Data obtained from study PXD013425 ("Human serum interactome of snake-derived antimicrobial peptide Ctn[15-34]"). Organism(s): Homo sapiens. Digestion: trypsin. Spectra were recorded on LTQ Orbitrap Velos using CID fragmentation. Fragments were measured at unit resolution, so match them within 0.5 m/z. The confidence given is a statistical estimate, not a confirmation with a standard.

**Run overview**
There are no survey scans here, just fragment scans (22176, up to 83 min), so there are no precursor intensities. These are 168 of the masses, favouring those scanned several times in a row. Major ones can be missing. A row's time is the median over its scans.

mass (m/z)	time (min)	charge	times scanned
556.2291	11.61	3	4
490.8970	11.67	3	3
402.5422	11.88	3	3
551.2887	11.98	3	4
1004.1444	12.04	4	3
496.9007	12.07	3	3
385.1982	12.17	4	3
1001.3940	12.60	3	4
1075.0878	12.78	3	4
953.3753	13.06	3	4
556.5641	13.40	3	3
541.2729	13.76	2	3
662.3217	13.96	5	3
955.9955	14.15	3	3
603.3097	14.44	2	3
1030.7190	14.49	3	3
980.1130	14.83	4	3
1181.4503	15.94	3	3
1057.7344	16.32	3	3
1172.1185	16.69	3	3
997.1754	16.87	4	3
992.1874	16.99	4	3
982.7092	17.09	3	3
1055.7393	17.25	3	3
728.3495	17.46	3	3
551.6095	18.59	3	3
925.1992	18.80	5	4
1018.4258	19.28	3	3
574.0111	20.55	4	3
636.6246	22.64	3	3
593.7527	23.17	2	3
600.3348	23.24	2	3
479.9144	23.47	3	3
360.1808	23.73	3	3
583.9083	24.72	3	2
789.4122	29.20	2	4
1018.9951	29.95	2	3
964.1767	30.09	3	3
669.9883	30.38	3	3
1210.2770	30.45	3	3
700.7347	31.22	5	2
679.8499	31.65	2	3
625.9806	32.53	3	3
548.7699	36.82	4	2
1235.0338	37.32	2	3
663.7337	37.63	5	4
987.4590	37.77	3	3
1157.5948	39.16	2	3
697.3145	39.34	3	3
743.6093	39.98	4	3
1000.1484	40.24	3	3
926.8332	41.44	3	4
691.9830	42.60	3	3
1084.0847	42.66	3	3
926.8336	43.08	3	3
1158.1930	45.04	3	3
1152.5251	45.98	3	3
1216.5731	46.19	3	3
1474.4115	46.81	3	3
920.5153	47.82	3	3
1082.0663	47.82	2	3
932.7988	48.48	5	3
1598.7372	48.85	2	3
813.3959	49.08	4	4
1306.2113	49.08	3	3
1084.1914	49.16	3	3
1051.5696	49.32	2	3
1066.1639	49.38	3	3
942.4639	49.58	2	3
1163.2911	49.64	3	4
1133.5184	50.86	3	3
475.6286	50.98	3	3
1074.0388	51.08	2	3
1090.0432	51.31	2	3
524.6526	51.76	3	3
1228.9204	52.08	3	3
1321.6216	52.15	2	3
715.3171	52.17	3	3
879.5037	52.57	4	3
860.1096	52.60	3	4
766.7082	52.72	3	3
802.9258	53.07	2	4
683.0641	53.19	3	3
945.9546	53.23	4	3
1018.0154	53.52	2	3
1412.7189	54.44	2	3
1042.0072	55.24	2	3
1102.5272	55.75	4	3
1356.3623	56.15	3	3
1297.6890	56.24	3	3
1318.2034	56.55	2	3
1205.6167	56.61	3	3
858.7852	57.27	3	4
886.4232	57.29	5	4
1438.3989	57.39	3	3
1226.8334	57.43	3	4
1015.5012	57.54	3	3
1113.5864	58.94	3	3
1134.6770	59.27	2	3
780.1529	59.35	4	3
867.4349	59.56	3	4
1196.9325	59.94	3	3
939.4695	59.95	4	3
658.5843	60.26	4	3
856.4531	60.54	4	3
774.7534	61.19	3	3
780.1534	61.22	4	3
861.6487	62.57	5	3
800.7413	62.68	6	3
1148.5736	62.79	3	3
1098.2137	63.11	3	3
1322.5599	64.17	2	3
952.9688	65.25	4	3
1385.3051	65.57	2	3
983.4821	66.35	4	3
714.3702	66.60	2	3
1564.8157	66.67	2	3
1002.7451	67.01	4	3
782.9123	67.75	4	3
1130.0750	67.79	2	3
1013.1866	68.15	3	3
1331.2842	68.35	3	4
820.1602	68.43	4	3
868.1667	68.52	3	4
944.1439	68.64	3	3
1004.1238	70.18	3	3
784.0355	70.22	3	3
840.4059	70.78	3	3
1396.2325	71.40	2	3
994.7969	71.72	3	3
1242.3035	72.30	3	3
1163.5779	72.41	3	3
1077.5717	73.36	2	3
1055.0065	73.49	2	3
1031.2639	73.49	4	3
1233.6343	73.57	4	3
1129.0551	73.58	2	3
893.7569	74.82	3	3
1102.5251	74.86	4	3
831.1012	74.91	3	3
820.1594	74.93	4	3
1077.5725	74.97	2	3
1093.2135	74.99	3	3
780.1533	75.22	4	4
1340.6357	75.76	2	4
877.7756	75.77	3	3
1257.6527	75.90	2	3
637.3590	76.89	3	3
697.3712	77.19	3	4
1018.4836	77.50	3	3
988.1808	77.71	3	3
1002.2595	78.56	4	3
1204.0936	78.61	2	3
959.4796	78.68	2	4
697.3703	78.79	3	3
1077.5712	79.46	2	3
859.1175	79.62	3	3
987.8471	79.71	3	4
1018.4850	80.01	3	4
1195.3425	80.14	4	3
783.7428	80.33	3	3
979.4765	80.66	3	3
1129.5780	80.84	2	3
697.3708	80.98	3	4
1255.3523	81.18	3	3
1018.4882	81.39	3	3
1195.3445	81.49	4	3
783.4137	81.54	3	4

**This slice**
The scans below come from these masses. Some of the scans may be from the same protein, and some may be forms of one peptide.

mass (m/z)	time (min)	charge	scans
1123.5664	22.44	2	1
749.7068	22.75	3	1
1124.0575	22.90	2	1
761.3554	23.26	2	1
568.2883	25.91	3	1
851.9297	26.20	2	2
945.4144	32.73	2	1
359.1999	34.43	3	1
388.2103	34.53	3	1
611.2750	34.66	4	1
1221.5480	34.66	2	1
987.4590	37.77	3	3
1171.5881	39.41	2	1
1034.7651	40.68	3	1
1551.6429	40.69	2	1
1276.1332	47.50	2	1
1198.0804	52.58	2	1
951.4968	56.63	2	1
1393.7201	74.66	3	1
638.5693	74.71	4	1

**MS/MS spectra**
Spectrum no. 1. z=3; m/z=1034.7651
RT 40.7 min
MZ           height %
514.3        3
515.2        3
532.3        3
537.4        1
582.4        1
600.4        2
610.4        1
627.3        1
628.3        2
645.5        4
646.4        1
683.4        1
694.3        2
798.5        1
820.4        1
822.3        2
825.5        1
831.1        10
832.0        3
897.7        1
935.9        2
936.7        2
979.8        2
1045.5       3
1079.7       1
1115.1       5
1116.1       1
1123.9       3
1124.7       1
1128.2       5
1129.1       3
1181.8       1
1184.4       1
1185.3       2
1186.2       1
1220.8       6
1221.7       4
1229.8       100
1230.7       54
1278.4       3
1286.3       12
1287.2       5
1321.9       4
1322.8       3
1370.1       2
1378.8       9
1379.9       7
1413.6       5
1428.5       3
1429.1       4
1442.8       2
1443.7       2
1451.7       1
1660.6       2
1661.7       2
Best candidate: SC(cam)VNAIPDQC(cam)SPLPC(cam)NEDGYMSC(cam)KDGK
Probability: 90%
Peak annotations: b5 532.3, b6-NH3 628.3, y6 694.3, y14^2+ 831.1, y17^2+ 979.8, y9 1045.5, y19^2+ 1123.9, y21^2+ 1229.8, y22^2+ 1286.3, y23^2+ 1321.9, y24^2+ 1378.8, y25^2+ 1428.5, b13 1442.8, b13 iso1 1443.7

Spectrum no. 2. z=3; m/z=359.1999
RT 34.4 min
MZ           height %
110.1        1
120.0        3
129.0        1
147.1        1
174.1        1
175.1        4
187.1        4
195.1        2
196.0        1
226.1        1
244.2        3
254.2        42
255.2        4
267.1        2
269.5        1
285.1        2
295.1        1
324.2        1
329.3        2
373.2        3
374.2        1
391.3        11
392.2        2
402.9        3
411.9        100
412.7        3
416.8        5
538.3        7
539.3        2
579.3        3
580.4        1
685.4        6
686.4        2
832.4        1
Best candidate: RPHFFFPK
Probability: 99%
Peak annotations: immonium H 110.1, immonium F 120.0, y2 244.2, b2 254.2, y3 or b3 391.3, y6^2+ 411.9, b6^2+ 416.8, b6 832.4

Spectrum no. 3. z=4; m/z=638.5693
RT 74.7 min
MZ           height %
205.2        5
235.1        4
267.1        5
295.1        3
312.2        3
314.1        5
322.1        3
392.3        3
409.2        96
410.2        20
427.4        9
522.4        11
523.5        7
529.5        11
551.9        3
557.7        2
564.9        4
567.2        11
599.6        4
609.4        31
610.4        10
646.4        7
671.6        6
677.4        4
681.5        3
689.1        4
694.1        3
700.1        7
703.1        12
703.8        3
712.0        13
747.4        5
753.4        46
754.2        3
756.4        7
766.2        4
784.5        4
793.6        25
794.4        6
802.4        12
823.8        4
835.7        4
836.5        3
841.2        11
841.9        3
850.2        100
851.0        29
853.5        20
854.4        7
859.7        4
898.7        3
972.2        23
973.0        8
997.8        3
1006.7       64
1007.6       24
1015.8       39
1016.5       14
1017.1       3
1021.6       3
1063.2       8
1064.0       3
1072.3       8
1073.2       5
Best candidate: FFTREPQDTYHYLPFSLPHR
Probability: 99%
Peak annotations: a2 267.1, y2 312.2, y3-NH3 392.3, y3 409.2, y3 iso1 410.2, y7^2+ 427.4, y4 522.4, b12^3+ 529.5, b13^3+ 567.2, y5 609.4, y5 iso1 610.4, b5 681.5, b11-H2O^2+ 703.1, b11^2+ 712.0, y18^3+ 753.4, y6 756.4, y12^2+ 766.2, b12^2+ 793.6, y19^3+ 802.4, b13-H2O^2+ 841.2, b13^2+ 850.2, y7 853.5, y7 iso1 854.4, b14^2+ 898.7, b15^2+ 972.2, b16-H2O^2+ 1006.7, b16^2+ 1015.8, b8 1021.6, b17^2+ 1072.3

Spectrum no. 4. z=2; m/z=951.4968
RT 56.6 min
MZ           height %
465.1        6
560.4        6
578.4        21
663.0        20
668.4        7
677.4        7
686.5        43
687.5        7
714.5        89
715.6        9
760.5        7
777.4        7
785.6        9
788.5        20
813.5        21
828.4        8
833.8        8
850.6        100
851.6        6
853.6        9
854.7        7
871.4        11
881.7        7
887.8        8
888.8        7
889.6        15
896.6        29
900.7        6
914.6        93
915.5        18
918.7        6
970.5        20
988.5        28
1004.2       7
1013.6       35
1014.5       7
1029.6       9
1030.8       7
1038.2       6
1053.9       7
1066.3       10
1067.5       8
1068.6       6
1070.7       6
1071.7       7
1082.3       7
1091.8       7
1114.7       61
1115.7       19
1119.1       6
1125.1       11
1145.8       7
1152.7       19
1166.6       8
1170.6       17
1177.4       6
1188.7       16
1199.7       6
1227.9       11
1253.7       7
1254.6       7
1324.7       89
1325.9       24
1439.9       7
Best candidate: LFDSDPITVTVPVEVS(fo)R
Probability: 85%
Peak annotations: b5-H2O 560.4, b5 578.4, y12^2+ 663.0, y6 714.5, y6 iso1 715.6, a7 760.5, b7 788.5, y7 813.5, b8 889.6, y8-H2O 896.6, y8 914.6, y8 iso1 915.5, b9-H2O 970.5, b9 988.5, y9 1013.6, y9 iso1 1014.5, b10-H2O 1071.7, y10 1114.7, y10 iso1 1115.7, b11-H2O 1170.6, b11 1188.7, y11 1227.9, y12 1324.7, y12 iso1 1325.9, y13 1439.9

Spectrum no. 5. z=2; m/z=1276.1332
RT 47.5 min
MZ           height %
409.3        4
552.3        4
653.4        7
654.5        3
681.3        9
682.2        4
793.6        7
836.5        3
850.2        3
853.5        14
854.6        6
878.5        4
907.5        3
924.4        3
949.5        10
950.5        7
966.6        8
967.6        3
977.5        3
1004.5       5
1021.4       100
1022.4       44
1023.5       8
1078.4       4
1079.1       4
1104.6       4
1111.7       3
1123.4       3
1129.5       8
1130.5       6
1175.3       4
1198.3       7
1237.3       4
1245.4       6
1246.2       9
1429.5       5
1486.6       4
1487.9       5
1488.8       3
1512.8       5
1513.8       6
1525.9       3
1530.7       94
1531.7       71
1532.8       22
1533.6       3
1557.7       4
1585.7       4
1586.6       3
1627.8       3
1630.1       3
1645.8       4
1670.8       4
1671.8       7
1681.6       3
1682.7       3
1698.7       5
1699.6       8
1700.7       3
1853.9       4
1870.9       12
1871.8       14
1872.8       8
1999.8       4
The same neutral mass as scan 3, in a different charge state, but 27 min earlier. The peaks in common include scan 3's b5, b8, y3 and y7.
Best candidate: FFTREPQDTYHYLPFSLPHR
Probability: 99%
Peak annotations: y3 409.3, b4 552.3, a5 653.4, b5 681.3, b5 iso1 682.2, y7-NH3 836.5, y7 853.5, y7 iso1 854.6, y8-NH3 949.5, y8-NH3 iso1 950.5, y8 966.6, y8 iso1 967.6, b8-NH3 1004.5, b8 1021.4, b8 iso1 1022.4, b9-H2O 1104.6, y9 1129.5, y9 iso1 1130.5, y12-H2O 1512.8, y12 1530.7, y12 iso1 1531.7, a12 1557.7, b12 1585.7, b12 iso1 1586.6, y13-H2O 1627.8, y13 1645.8, a13 1670.8, b13 1698.7, y15-NH3 1853.9, y15 1870.9, y15 iso1 1871.8

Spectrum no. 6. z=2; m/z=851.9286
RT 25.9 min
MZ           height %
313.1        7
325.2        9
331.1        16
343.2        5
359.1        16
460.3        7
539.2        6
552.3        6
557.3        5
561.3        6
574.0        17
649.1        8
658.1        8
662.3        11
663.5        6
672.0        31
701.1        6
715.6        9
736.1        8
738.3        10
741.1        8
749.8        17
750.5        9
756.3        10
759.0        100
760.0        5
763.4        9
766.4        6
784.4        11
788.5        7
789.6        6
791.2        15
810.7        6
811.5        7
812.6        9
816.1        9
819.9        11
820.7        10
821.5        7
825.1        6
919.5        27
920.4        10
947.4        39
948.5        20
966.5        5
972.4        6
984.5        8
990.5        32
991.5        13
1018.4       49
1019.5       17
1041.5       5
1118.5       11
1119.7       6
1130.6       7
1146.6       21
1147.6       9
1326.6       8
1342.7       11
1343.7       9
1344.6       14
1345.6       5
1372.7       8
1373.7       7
Best candidate: ADSSPVKAGVETTTPS(fo)K
Probability: 80%
Not ruled out: ADSSPVKAGVETTT(fo)PSK, probability 5%
Peak annotations for the leading candidate: b4-H2O 343.2, y3 359.1, y4 460.3, b6-H2O 539.2, b6 557.3, y5 561.3, y11^2+ 574.0, y6 662.3, y6 iso1 663.5, y13^2+ 672.0, y14^2+ 715.6, b8-H2O 738.3, y15-H2O^2+ 749.8, b8 756.3, y15^2+ 759.0, y7 791.2, y9 947.4, y9 iso1 948.5, y10 1018.4, y10 iso1 1019.5, b11 1041.5, y11 1146.6, y11 iso1 1147.6, b14-H2O 1326.6, y13 1342.7, y13 iso1 1343.7, b14 1344.6, b14 iso1 1345.6

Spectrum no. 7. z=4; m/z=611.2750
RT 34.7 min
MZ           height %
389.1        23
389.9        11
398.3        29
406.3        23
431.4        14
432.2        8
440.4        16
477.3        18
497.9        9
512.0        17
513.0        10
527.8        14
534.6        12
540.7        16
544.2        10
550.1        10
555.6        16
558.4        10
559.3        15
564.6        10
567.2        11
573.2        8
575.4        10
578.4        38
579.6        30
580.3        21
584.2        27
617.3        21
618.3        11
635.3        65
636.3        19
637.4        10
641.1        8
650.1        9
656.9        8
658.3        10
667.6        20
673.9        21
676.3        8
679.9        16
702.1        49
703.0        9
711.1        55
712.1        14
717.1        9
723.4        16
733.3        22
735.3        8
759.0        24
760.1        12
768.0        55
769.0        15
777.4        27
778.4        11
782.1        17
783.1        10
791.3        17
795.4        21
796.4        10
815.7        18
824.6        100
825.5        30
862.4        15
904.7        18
Best candidate: DC(cam)KDVDEC(cam)SLKPSIC(cam)GTAVC(cam)K
Probability: 99%
Peak annotations: y3 406.3, y4 477.3, y5 578.4, y6-H2O 617.3, y6 635.3, y6 iso1 636.3, y13^2+ 711.1, b6 733.3, b13^2+ 768.0, y7-H2O 777.4, y7 795.4, y7 iso1 796.4, b14^2+ 824.6, b7 862.4

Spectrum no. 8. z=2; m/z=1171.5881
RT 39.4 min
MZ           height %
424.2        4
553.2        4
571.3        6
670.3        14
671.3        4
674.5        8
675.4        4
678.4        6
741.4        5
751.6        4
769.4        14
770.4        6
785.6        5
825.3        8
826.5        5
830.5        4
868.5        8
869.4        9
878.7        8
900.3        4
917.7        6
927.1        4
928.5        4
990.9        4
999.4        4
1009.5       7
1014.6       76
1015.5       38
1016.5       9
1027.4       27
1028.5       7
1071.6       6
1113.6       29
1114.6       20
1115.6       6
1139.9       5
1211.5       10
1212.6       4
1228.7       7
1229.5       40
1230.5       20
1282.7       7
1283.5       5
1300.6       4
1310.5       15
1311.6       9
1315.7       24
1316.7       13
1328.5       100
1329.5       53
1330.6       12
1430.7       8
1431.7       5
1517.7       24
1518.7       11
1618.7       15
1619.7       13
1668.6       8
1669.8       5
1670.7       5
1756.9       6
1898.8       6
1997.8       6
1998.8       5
Best candidate: VTTVAS(fo)HTSDSDVPSGVTEVVVK
Probability: 55%
Not ruled out: VTT(fo)VASHTSDSDVPSGVTEVVVK, probability 20%
Peak annotations for the leading candidate: y6 674.5, y6 iso1 675.4, b8 825.3, y8 830.5, y17-H2O^2+ 869.4, y9 917.7, y18-H2O^2+ 927.1, a10 999.4, b10-H2O 1009.5, y10 1014.6, y10 iso1 1015.5, b10 1027.4, b10 iso1 1028.5, y21^2+ 1071.6, y11 1113.6, y11 iso1 1114.6, b12-H2O 1211.5, b12-H2O iso1 1212.6, y12 1228.7, b12 1229.5, b12 iso1 1230.5, a13 1300.6, b13-H2O 1310.5, b13-H2O iso1 1311.6, y13 1315.7, y13 iso1 1316.7, b13 1328.5, b13 iso1 1329.5, y14 1430.7, y14 iso1 1431.7, y15 1517.7, y15 iso1 1518.7, y16 1618.7, y16 iso1 1619.7, b17 1668.6, b17 iso1 1669.8, b19 1898.8, b20 1997.8, b20 iso1 1998.8

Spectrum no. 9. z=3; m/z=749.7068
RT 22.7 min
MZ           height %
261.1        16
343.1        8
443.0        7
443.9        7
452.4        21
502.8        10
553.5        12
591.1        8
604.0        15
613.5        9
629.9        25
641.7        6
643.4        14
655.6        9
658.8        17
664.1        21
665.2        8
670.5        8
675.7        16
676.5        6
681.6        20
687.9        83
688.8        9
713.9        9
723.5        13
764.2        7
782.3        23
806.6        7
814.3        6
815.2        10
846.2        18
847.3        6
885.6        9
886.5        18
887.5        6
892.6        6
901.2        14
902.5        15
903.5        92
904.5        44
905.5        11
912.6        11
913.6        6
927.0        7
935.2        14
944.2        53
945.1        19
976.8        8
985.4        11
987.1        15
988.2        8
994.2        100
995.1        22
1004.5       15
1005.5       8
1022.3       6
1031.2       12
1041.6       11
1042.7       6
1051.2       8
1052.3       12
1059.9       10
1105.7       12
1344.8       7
Best candidate: ADSSPVKAGVETTTPSKQSN(deam)NK
Probability: 85%
Not ruled out: ADSSPVKAGVETTTPSKQ(deam)SNNK, probability 5%; ADSSPVKAGVETTTPSKQSNN(deam)K, probability 5%
Peak annotations for the leading candidate: y2 261.1, b4-H2O or b7^2+ 343.1, y8^2+ 452.4, y9^2+ 502.8, y5 591.1, y11^2+ 604.0, b13-H2O^2+ 613.5, y18^3+ 629.9, y19^3+ 658.8, y20^3+ 687.9, y15^2+ 782.3, y7 806.6, y16^2+ 846.2, y8-NH3 or y17-H2O^2+ 886.5, y8 903.5, y8 iso1 904.5, b10 912.6, b10 iso1 913.6, y18-H2O^2+ 935.2, y18^2+ 944.2, b20^2+ 994.2, y9 1004.5, y9 iso1 1005.5, y20^2+ 1031.2, b11 1041.6, b11 iso1 1042.7, b21^2+ 1051.2, y10 1105.7, b14 1344.8

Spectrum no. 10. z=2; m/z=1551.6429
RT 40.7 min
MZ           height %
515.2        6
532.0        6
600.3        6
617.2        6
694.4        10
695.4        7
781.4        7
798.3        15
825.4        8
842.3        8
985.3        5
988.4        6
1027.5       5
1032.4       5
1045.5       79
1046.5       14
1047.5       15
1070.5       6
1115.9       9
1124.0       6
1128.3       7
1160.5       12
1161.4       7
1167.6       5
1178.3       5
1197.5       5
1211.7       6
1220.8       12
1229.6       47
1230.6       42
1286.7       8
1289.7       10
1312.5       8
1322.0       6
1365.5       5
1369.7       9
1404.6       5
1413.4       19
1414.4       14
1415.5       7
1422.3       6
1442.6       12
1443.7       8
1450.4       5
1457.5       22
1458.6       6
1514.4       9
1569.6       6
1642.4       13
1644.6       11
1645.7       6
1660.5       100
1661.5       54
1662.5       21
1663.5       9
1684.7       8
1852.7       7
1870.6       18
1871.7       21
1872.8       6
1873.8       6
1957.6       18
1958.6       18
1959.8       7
The same neutral mass as scan 1, at another charge and at about the same time. The peaks in common include scan 1's b5, b13, y6, y9 and y21^2+.
Best candidate: SC(cam)VNAIPDQC(cam)SPLPC(cam)NEDGYMSC(cam)KDGK
Probability: 99%
Peak annotations: b5-NH3 515.2, b5 532.0, a6 617.2, y6 694.4, y7 825.4, b9 985.3, y8 988.4, y9-H2O 1027.5, y9 1045.5, y9 iso1 1046.5, b10-NH3 1128.3, y10 1160.5, y10 iso1 1161.4, y21^2+ 1229.6, y11 1289.7, b12-NH3 1312.5, y24-H2O^2+ 1369.7, b13 1442.6, b13 iso1 1443.7, y14 1660.5, y14 iso1 1661.5, y16-H2O 1852.7, y16 1870.6, y16 iso1 1871.7, y17 1957.6, y17 iso1 1958.6

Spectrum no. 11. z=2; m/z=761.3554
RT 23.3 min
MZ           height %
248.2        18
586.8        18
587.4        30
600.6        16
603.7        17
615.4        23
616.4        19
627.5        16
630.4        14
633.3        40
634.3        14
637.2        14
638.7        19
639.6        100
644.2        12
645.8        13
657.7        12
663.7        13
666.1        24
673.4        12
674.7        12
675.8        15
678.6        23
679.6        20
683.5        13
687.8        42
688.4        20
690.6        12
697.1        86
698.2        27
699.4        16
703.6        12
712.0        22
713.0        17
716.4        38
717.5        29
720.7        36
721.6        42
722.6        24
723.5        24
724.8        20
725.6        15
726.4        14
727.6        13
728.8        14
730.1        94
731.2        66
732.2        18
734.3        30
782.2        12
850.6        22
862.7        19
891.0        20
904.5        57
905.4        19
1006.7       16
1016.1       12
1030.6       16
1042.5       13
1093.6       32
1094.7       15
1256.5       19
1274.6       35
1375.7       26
Best candidate: EDALNETRESETK
Probability: 99%
Peak annotations: y2 248.2, y11^2+ 639.6, y12^2+ 697.1, y7 850.6, y9 1093.6, y9 iso1 1094.7, b11-H2O 1256.5, b11 1274.6, b12 1375.7

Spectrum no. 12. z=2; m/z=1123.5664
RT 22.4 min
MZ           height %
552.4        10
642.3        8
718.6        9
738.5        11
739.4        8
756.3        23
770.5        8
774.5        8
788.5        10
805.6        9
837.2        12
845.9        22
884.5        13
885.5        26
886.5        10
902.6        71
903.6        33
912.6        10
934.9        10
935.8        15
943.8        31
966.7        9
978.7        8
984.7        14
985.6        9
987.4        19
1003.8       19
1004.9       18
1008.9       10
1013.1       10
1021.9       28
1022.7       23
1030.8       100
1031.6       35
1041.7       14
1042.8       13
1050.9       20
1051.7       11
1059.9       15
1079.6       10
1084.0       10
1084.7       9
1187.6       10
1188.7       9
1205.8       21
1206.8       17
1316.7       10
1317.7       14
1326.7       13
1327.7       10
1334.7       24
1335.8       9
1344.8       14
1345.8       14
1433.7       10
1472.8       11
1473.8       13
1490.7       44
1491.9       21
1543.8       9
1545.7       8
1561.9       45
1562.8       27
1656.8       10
Compared with scan 9, this peptide measures about 0.98 Da lighter. The peaks in common include that scan's b10, b11, b14, y18^2+ and y20^2+.
Best candidate: ADSSPVKAGVETTTPSKQSNNK
Probability: 99%
Peak annotations: y6 718.6, b8-H2O 738.5, b8 756.3, y7-NH3 788.5, y7 805.6, a10 or y8-H2O 884.5, y8-NH3 885.5, y8-NH3 iso1 886.5, y8 902.6, y8 iso1 903.6, b10 912.6, y18^2+ 943.8, y9 1003.8, y20^2+ 1030.8, b11 1041.7, y11 1205.8, y11 iso1 1206.8, y12-H2O or a14 1316.7, y12-NH3 1317.7, b14-H2O 1326.7, b14-H2O iso1 1327.7, y12 1334.7, y12 iso1 1335.8, b14 1344.8, b14 iso1 1345.8, y13 1433.7, y14-H2O 1472.8, y14 1490.7, y14 iso1 1491.9, y15 1561.9, y15 iso1 1562.8, b17 1656.8

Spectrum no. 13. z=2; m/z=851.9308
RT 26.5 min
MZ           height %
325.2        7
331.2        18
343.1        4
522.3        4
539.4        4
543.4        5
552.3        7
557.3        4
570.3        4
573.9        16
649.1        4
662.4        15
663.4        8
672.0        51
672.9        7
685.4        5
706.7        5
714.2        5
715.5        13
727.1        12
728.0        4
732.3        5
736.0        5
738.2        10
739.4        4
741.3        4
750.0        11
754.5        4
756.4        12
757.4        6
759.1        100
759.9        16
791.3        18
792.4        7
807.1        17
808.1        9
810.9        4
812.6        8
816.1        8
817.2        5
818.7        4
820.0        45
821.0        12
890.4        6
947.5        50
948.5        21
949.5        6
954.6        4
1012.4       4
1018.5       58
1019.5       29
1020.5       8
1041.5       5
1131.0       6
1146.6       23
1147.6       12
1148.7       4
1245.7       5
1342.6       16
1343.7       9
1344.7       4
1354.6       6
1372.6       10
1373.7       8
Best candidate: ADSSPVKAGVETT(fo)TPSK
Probability: 35%
Not ruled out: ADSSPVKAGVETTT(fo)PSK, probability 35%; ADSSPVKAGVET(fo)TTPSK, probability 20%
Peak annotations for the leading candidate: y3 331.2, b4-H2O 343.1, b6-H2O 539.4, b6 557.3, y11^2+ 573.9, y6 662.4, y6 iso1 663.4, y13^2+ 672.0, b7 685.4, y14^2+ 715.5, y15-H2O^2+ 750.0, b8 756.4, b8 iso1 757.4, y15^2+ 759.1, y7 791.3, y7 iso1 792.4, y8 890.4, y9 947.5, y9 iso1 948.5, y10 1018.5, y10 iso1 1019.5, b11 1041.5, y11 1146.6, y11 iso1 1147.6, y12 1245.7, y13 1342.6, y13 iso1 1343.7, b14-H2O 1354.6, b14 1372.6, b14 iso1 1373.7

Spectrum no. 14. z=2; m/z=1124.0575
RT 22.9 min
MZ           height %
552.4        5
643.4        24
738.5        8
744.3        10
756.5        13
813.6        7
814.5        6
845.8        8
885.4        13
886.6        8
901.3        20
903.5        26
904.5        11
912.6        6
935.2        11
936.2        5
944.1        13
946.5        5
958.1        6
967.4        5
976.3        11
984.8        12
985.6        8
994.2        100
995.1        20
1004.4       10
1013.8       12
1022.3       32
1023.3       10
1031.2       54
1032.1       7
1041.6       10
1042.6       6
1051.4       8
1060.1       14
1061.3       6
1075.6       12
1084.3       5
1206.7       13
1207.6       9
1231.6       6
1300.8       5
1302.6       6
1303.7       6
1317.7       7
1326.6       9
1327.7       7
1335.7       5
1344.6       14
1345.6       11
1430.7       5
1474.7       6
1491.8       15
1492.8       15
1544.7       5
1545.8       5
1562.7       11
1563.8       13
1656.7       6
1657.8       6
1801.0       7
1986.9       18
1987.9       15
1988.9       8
Same neutral mass as scan 9, at another charge and at about the same time. The peaks in common include that scan's b11, b14, b20^2+, b21^2+, y8, y9, y18^2+ and y20^2+.
Best candidate: ADSSPVKAGVETTTPSKQSN(deam)NK
Probability: 75%
Not ruled out: ADSSPVKAGVETTTPSKQSNN(deam)K, probability 15%; ADSSPVKAGVETTTPSKQ(deam)SNNK, probability 5%
Peak annotations for the leading candidate: b8-H2O 738.5, b8 756.5, b9 813.6, y8-H2O 885.4, y8-H2O iso1 886.6, y8 903.5, y8 iso1 904.5, b10 912.6, y18-H2O^2+ 935.2, y18^2+ 944.1, b20^2+ 994.2, y9 1004.4, y20-H2O^2+ 1022.3, y20^2+ 1031.2, b11 1041.6, b11 iso1 1042.6, b21^2+ 1051.4, y11 1206.7, y11 iso1 1207.6, y12-H2O 1317.7, b14-H2O 1326.6, y12 1335.7, b14 1344.6, b14 iso1 1345.6, y14-NH3 1474.7, y14 1491.8, y14 iso1 1492.8, y15-H2O 1544.7, y15 1562.7, b17 1656.7, b17 iso1 1657.8, b20 1986.9, b20 iso1 1987.9

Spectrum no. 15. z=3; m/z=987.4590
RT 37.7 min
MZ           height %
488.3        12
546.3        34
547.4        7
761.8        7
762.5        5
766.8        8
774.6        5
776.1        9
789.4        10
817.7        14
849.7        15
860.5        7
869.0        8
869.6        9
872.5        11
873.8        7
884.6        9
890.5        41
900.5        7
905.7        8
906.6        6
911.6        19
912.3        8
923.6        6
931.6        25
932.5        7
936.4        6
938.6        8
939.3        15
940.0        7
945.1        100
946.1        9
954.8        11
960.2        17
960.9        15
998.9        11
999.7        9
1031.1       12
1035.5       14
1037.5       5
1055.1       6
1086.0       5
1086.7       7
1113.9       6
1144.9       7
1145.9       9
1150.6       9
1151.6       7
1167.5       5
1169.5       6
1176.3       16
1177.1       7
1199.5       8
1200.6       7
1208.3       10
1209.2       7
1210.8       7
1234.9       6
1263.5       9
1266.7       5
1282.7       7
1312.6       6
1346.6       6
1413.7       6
Best candidate: IDSLLENDRQQTHM(ox)LDVM(ox)QDHFSR
Probability: 99%
Peak annotations: y4 546.3, y4 iso1 547.4, b13-H2O^2+ 766.8, b13^2+ 776.1, y6 789.4, b14^2+ 849.7, a8 872.5, b8 900.5, y22^3+ 911.6, y7 936.4, y16^2+ 1031.1, y8 1035.5, b18^2+ 1086.7, y18^2+ 1145.9, b19^2+ or y9 1150.6, b10-NH3 1167.5, b20^2+ 1208.3, y10 1263.5, y20^2+ 1266.7, b11 1312.6, b12 1413.7

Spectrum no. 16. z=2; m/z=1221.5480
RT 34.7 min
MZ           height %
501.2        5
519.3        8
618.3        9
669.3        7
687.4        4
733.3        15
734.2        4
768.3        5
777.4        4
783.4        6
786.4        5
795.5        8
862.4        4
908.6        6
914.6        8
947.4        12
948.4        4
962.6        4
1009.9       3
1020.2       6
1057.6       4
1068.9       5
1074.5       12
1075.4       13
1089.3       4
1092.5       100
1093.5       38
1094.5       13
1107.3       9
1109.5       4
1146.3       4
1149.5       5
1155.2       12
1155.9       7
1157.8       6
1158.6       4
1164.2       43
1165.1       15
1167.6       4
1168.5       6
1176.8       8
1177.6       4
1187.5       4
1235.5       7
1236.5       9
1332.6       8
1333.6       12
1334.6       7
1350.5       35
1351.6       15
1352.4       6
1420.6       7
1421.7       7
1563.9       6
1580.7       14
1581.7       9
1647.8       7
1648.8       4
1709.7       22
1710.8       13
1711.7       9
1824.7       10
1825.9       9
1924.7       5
Same neutral mass as scan 7, in a different charge state and at about the same time. The peaks in common include scan 7's b6, b7 and y7.
Best candidate: DC(cam)KDVDEC(cam)SLKPSIC(cam)GTAVC(cam)K
Probability: 99%
Peak annotations: b4-H2O 501.2, b4 519.3, b5 618.3, b6 733.3, b6 iso1 734.2, y7 795.5, b7 862.4, y8 908.6, y17^2+ 962.6, y18^2+ 1020.2, y10-H2O 1074.5, y10 1092.5, y10 iso1 1093.5, b9 1109.5, y20-H2O^2+ 1155.2, y20^2+ 1164.2, b11-H2O 1332.6, y12 1333.6, y12 iso1 1334.6, b11 1350.5, b11 iso1 1351.6, y13 1420.6, y13 iso1 1421.7, y14 1580.7, y14 iso1 1581.7, b14 1647.8, b14 iso1 1648.8, y15 1709.7, y15 iso1 1710.8, y16 1824.7, y16 iso1 1825.9

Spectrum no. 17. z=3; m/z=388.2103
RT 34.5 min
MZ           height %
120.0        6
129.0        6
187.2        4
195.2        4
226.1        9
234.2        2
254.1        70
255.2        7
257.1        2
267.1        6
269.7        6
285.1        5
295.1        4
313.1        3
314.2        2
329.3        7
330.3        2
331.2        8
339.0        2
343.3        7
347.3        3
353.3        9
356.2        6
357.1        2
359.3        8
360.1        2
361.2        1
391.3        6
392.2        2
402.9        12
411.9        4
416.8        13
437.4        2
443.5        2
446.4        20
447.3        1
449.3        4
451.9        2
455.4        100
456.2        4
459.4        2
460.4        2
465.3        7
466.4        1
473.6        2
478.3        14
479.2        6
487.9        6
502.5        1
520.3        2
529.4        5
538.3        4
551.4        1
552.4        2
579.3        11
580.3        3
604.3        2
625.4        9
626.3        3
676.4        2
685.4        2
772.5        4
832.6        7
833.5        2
Compared with scan 2, this peptide measures about 87.03 Da heavier. The peaks in common include scan 2's b2, b6 and b6^2+. Moved by the same mass, divided by the ion's charge: that scan's y2 to 331.2 (y3 here), y6^2+ to 455.4 (y7^2+ here).
Best candidate: RPHFFFPKS
Probability: 99%
Peak annotations: a2 226.1, b2 254.1, b4^2+ 269.7, y3 331.2, b5^2+ 343.3, b8^3+ 353.3, b3 391.3, b3 iso1 392.2, b6^2+ 416.8, y7-H2O^2+ 446.4, y7^2+ 455.4, b7^2+ 465.3, y4 478.3, y4 iso1 479.2, b8^2+ 529.4, b4 538.3, y5 625.4, y5 iso1 626.3, b5 685.4, y6 772.5, b6 832.6, b6 iso1 833.5

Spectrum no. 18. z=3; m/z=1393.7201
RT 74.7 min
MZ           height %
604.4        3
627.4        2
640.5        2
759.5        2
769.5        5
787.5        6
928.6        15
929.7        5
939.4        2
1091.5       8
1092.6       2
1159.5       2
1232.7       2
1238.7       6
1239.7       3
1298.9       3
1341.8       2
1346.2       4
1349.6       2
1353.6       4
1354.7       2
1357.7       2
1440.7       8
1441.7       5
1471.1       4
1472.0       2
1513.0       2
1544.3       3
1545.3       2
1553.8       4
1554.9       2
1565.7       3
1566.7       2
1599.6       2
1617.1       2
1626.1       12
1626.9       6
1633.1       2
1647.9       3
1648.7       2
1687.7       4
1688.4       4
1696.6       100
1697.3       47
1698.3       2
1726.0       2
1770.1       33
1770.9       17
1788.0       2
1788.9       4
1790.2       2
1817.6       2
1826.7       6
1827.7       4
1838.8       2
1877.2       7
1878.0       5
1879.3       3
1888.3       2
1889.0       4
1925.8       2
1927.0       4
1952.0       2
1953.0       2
Best candidate: AAPSVTLFPPSSEELQAN(deam)KATLVC(cam)LISDFYPGAVTVAWK
Probability: 35%
Not ruled out: AAPSVTLFPPSSEELQANKATLVC(cam)LISDFYPGAVTVAWK with an M+1 precursor, probability 35%; AAPSVTLFPPSSEELQ(deam)ANKATLVC(cam)LISDFYPGAVTVAWK, probability 15%
Peak annotations for the leading candidate: y5 604.4, b8-H2O 769.5, b8 787.5, y9 928.6, y9 iso1 929.7, y10 1091.5, y10 iso1 1092.6, y11 1238.7, y11 iso1 1239.7, y12 1353.6, y12 iso1 1354.7, y13 1440.7, y13 iso1 1441.7, y14 1553.8, y14 iso1 1554.9, b30^2+ 1626.1, y31^2+ 1696.6, y32^2+ 1770.1, y17 1925.8, y35^2+ 1927.0, b19-NH3 1952.0, b19-NH3 iso1 1953.0

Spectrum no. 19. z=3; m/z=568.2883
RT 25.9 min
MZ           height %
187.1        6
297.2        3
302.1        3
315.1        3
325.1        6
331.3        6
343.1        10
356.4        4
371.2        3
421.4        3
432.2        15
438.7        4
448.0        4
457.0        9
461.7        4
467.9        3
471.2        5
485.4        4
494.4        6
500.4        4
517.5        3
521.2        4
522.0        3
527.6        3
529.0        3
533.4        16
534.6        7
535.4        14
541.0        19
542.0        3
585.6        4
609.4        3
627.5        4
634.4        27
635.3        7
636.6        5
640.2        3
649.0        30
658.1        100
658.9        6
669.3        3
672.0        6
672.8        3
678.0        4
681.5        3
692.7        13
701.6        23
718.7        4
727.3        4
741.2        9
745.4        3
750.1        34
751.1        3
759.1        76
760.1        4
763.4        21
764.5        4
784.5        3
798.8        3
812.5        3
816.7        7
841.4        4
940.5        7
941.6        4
Best candidate: ADS(fo)SPVKAGVETTTPSK
Probability: 85%
Peak annotations: b2 187.1, b3 302.1, y3 331.3, y4 432.2, y5 533.4, b11^2+ 535.4, y12^2+ 609.4, y6 634.4, y6 iso1 635.3, y13-H2O^2+ 649.0, y13^2+ 658.1, y14-H2O^2+ 692.7, y14^2+ 701.6, y7-H2O 745.4, y15-H2O^2+ 750.1, y15^2+ 759.1, y7 763.4, y7 iso1 764.5, b8 784.5, b9 841.4, b10 940.5, b10 iso1 941.6

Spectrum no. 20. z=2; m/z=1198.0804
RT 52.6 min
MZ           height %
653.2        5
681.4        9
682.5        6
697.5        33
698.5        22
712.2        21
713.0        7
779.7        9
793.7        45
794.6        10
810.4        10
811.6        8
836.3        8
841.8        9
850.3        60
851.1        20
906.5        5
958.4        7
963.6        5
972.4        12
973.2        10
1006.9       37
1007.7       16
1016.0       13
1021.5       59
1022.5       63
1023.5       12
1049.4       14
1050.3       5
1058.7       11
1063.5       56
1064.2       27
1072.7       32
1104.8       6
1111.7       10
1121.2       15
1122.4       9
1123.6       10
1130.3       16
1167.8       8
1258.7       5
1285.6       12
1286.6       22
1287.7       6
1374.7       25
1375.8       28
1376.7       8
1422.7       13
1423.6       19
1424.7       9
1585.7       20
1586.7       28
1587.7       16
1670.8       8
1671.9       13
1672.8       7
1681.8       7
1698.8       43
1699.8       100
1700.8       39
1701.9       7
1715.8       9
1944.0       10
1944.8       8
Against scan 3, the neutral mass is about 156.10 Da lighter. The peaks in common include scan 3's b5, b8, b12^2+ and b13^2+. Moved by the same mass: that scan's y7 to 697.5 (y6 here).
Best candidate: FFTREPQDTYHYLPFSLPH
Probability: 99%
Peak annotations: a5 653.2, b5 681.4, y6 697.5, b12^2+ 793.7, y7 810.4, b13^2+ 850.3, b7 906.5, b8 1021.5, b10 1285.6, y11 1374.7, b11 1422.7, b12 1585.7, a13 1670.8, b13-NH3 1681.8, b13 1698.8

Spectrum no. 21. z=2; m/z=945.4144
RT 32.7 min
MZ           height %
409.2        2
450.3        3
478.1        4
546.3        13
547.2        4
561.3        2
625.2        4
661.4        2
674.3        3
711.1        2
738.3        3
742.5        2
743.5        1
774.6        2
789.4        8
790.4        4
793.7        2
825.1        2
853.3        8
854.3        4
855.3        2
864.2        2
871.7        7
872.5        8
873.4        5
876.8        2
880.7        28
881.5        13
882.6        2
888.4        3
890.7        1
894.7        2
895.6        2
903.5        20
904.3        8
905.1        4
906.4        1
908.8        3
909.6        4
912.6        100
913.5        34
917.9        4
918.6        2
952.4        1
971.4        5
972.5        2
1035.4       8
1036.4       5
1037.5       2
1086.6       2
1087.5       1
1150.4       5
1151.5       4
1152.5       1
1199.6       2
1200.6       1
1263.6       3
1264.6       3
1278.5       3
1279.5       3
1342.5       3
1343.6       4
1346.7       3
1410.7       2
Best candidate: QQTHMLDVM(ox)Q(deam)DHFSR
Probability: 15%
Not ruled out: Q(deam)QTHMLDVM(ox)QDHFSR, probability 10%; QQ(deam)THMLDVM(ox)QDHFSR, probability 10%
Peak annotations for the leading candidate: y3 409.2, b4-NH3 478.1, y4 546.3, y4 iso1 547.2, y5 661.4, b7 854.3, b7 iso1 855.3, y10 1264.6

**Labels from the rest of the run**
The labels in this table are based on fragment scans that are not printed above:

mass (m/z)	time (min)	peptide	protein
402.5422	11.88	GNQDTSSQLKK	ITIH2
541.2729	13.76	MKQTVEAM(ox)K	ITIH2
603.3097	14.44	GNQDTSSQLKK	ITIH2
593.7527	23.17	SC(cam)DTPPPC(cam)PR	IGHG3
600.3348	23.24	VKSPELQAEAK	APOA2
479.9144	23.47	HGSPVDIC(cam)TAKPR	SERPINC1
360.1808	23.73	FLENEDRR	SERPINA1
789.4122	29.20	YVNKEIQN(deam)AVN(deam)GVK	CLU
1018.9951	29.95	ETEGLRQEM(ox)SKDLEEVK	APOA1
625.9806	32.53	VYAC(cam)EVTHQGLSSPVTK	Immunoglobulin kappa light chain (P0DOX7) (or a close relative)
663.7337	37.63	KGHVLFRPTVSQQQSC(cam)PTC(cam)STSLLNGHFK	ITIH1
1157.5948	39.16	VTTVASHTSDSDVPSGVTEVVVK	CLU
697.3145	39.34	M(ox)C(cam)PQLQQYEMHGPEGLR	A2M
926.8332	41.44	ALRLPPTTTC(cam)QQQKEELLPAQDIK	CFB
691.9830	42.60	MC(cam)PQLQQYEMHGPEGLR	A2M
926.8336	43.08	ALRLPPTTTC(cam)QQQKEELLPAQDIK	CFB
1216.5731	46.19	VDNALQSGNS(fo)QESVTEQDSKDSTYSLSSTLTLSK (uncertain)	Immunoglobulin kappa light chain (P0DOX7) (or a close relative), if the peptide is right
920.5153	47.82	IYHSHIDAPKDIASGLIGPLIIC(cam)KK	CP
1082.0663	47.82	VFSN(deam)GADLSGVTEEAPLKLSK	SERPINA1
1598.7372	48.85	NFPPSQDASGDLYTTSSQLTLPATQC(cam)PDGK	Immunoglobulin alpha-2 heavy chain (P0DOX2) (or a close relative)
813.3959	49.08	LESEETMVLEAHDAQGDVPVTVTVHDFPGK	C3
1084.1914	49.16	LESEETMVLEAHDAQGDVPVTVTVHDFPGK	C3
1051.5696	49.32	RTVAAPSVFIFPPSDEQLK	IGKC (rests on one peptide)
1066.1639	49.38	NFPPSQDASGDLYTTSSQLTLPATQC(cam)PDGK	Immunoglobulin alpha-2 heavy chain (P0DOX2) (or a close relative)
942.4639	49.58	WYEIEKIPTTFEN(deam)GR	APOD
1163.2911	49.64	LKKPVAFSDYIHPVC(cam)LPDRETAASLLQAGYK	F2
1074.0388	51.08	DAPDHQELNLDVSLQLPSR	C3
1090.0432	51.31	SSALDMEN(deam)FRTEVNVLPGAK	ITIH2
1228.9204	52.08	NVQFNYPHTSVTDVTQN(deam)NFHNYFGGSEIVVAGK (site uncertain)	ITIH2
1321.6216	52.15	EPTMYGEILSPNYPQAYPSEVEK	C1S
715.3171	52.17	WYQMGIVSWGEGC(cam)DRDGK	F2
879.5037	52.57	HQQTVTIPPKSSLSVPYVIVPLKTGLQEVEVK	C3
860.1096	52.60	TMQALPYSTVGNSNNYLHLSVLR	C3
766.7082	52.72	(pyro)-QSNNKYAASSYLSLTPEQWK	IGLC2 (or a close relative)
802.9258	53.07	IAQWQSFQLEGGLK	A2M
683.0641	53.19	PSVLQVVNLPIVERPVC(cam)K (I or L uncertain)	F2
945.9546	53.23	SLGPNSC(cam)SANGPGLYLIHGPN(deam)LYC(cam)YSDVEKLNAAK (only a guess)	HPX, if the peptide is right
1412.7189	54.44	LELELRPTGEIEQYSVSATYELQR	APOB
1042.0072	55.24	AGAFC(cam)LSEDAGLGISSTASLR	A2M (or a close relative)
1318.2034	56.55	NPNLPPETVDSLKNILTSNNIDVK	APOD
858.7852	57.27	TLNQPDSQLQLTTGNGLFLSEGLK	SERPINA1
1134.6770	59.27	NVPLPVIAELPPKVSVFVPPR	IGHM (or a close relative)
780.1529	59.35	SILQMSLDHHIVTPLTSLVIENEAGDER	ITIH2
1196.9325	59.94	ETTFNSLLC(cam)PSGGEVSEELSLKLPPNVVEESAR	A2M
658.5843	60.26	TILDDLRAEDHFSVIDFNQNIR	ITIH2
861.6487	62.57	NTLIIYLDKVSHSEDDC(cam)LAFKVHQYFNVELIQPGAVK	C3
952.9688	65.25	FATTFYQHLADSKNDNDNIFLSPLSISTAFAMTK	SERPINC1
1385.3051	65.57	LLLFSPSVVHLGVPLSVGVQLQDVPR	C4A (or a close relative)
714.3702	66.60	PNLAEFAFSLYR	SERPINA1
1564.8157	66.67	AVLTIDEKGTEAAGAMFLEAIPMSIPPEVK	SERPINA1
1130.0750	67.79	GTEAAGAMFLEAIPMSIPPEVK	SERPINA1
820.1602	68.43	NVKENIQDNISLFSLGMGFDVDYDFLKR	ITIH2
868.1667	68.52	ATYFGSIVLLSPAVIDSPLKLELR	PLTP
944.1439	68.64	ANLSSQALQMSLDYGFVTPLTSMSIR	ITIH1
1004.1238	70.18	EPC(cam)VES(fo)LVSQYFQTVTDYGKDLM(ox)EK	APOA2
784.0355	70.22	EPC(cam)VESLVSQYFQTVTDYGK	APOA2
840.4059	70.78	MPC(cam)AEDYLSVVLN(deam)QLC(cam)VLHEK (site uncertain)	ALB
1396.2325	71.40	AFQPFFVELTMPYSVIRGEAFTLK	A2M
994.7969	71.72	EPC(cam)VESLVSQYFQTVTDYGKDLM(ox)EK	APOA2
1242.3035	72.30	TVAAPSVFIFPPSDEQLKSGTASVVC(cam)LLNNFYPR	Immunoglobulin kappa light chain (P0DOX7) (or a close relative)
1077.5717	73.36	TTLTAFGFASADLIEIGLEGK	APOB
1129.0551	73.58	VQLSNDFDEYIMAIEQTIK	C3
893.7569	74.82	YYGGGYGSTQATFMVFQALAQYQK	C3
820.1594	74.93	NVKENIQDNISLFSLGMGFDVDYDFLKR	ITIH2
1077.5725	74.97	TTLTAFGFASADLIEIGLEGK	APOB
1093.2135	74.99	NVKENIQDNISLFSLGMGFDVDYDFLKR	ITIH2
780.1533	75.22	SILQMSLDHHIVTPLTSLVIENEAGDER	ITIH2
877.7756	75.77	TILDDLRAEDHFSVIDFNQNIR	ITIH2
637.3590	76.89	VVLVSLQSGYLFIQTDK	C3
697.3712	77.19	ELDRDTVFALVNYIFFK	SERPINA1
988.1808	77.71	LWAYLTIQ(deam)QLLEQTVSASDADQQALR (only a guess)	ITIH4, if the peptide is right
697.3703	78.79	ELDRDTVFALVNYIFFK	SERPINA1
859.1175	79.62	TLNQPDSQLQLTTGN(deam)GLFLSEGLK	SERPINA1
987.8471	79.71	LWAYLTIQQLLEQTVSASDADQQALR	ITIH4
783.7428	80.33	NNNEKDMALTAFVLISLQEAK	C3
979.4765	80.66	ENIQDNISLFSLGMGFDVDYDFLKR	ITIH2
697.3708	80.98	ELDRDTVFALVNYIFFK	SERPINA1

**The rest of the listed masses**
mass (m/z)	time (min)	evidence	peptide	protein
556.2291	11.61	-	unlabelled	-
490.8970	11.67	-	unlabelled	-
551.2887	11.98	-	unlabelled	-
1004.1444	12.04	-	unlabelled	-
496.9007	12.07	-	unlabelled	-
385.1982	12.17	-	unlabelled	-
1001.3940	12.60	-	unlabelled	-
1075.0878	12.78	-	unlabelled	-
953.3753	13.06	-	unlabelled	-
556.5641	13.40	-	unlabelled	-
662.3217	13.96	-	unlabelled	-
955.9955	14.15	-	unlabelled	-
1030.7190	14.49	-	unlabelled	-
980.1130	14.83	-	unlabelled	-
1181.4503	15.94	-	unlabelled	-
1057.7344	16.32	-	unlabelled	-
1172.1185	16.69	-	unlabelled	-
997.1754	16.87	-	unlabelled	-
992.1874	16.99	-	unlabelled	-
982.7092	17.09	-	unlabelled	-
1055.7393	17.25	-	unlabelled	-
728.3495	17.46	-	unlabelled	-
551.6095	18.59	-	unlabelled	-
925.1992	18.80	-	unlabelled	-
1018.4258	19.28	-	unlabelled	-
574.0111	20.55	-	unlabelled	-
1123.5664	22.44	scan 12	ADSSPVKAGVETTTPSKQSNNK	IGLC2 (or a close relative)
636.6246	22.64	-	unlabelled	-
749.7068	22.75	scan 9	ADSSPVKAGVETTTPSKQSN(deam)NK (site uncertain)	IGLC2 (or a close relative)
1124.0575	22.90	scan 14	ADSSPVKAGVETTTPSKQSN(deam)NK (site uncertain)	IGLC2 (or a close relative)
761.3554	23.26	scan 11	EDALNETRESETK	CLU
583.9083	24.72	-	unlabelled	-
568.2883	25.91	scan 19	ADS(fo)SPVKAGVETTTPSK	IGLC2 (or a close relative)
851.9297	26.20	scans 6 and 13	ADSSPVKAGVETTTPS(fo)K (site uncertain)	IGLC2 (or a close relative)
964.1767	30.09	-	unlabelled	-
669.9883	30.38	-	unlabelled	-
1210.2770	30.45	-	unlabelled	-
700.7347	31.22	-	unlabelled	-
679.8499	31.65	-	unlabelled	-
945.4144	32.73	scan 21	QQTHMLDVM(ox)Q(deam)DHFSR (only a guess)	CLU, if the peptide is right
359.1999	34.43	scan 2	RPHFFFPK	CLU
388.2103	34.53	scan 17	RPHFFFPKS	CLU
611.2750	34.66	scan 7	DC(cam)KDVDEC(cam)SLKPSIC(cam)GTAVC(cam)K	PROS1
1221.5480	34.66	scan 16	DC(cam)KDVDEC(cam)SLKPSIC(cam)GTAVC(cam)K	PROS1
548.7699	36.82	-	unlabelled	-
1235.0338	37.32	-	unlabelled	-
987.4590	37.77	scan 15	IDSLLENDRQQTHM(ox)LDVM(ox)QDHFSR	CLU
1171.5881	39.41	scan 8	VTTVAS(fo)HTSDSDVPSGVTEVVVK (uncertain)	CLU, if the peptide is right
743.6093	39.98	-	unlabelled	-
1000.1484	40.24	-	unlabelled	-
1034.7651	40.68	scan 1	SC(cam)VNAIPDQC(cam)SPLPC(cam)NEDGYMSC(cam)KDGK	PROS1
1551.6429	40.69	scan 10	SC(cam)VNAIPDQC(cam)SPLPC(cam)NEDGYMSC(cam)KDGK	PROS1
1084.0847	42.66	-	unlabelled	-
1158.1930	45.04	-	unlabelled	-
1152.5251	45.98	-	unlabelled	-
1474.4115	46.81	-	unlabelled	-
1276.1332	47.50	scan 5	FFTREPQDTYHYLPFSLPHR	CLU
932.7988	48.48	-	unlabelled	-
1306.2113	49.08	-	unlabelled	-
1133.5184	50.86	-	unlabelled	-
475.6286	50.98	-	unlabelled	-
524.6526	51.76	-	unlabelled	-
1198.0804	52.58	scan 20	FFTREPQDTYHYLPFSLPH	CLU
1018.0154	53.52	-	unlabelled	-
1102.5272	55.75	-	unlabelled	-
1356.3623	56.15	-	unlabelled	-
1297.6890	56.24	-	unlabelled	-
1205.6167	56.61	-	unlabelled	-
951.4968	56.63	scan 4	LFDSDPITVTVPVEVS(fo)R	CLU
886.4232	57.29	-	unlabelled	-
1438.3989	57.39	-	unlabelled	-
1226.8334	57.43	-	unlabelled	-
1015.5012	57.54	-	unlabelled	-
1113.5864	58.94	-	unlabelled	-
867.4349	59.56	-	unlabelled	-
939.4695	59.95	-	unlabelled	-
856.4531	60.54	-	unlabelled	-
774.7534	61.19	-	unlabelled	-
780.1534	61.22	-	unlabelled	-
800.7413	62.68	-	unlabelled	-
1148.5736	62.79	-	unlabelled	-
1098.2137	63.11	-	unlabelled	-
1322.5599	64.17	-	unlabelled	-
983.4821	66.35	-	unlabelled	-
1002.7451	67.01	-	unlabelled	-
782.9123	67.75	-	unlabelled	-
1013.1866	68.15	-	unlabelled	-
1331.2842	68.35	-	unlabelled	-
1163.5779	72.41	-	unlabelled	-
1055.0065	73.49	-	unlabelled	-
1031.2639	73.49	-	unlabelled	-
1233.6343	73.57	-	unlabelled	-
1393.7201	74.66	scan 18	AAPSVTLFPPSSEELQAN(deam)KATLVC(cam)LISDFYPGAVTVAWK (modification uncertain)	IGLC2 (or a close relative)
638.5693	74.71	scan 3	FFTREPQDTYHYLPFSLPHR	CLU
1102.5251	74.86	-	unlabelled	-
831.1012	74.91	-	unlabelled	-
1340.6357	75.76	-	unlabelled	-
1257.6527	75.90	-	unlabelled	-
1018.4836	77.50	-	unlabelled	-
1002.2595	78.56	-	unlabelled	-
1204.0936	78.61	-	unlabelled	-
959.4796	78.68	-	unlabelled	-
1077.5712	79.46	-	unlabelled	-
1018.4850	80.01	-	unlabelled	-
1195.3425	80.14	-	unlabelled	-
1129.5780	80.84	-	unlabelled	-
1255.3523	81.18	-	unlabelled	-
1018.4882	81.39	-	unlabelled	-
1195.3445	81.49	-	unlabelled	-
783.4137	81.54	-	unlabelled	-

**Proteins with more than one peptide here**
- Scans 1, 7, 10 and 16: 2 peptides of Vitamin K-dependent protein S (PROS1, P07225). These scans cover residues 112-138 and 198-218 of its 676 residues.
- Scans 2, 3, 4, 5, 11, 15, 17 and 20: 7 peptides of Clusterin (CLU, P10909). These scans cover residues 82-94, 159-182, 195-223 and 409-425 of its 449 residues. Scans 8 and 21 may belong here too.
- Scans 6, 9, 12, 13, 14, 18 and 19: 3 peptides of Immunoglobulin lambda constant 2 (IGLC2, P0DOY2). These scans cover residues 5-65 of its 106 residues. Each could also come from a close relative.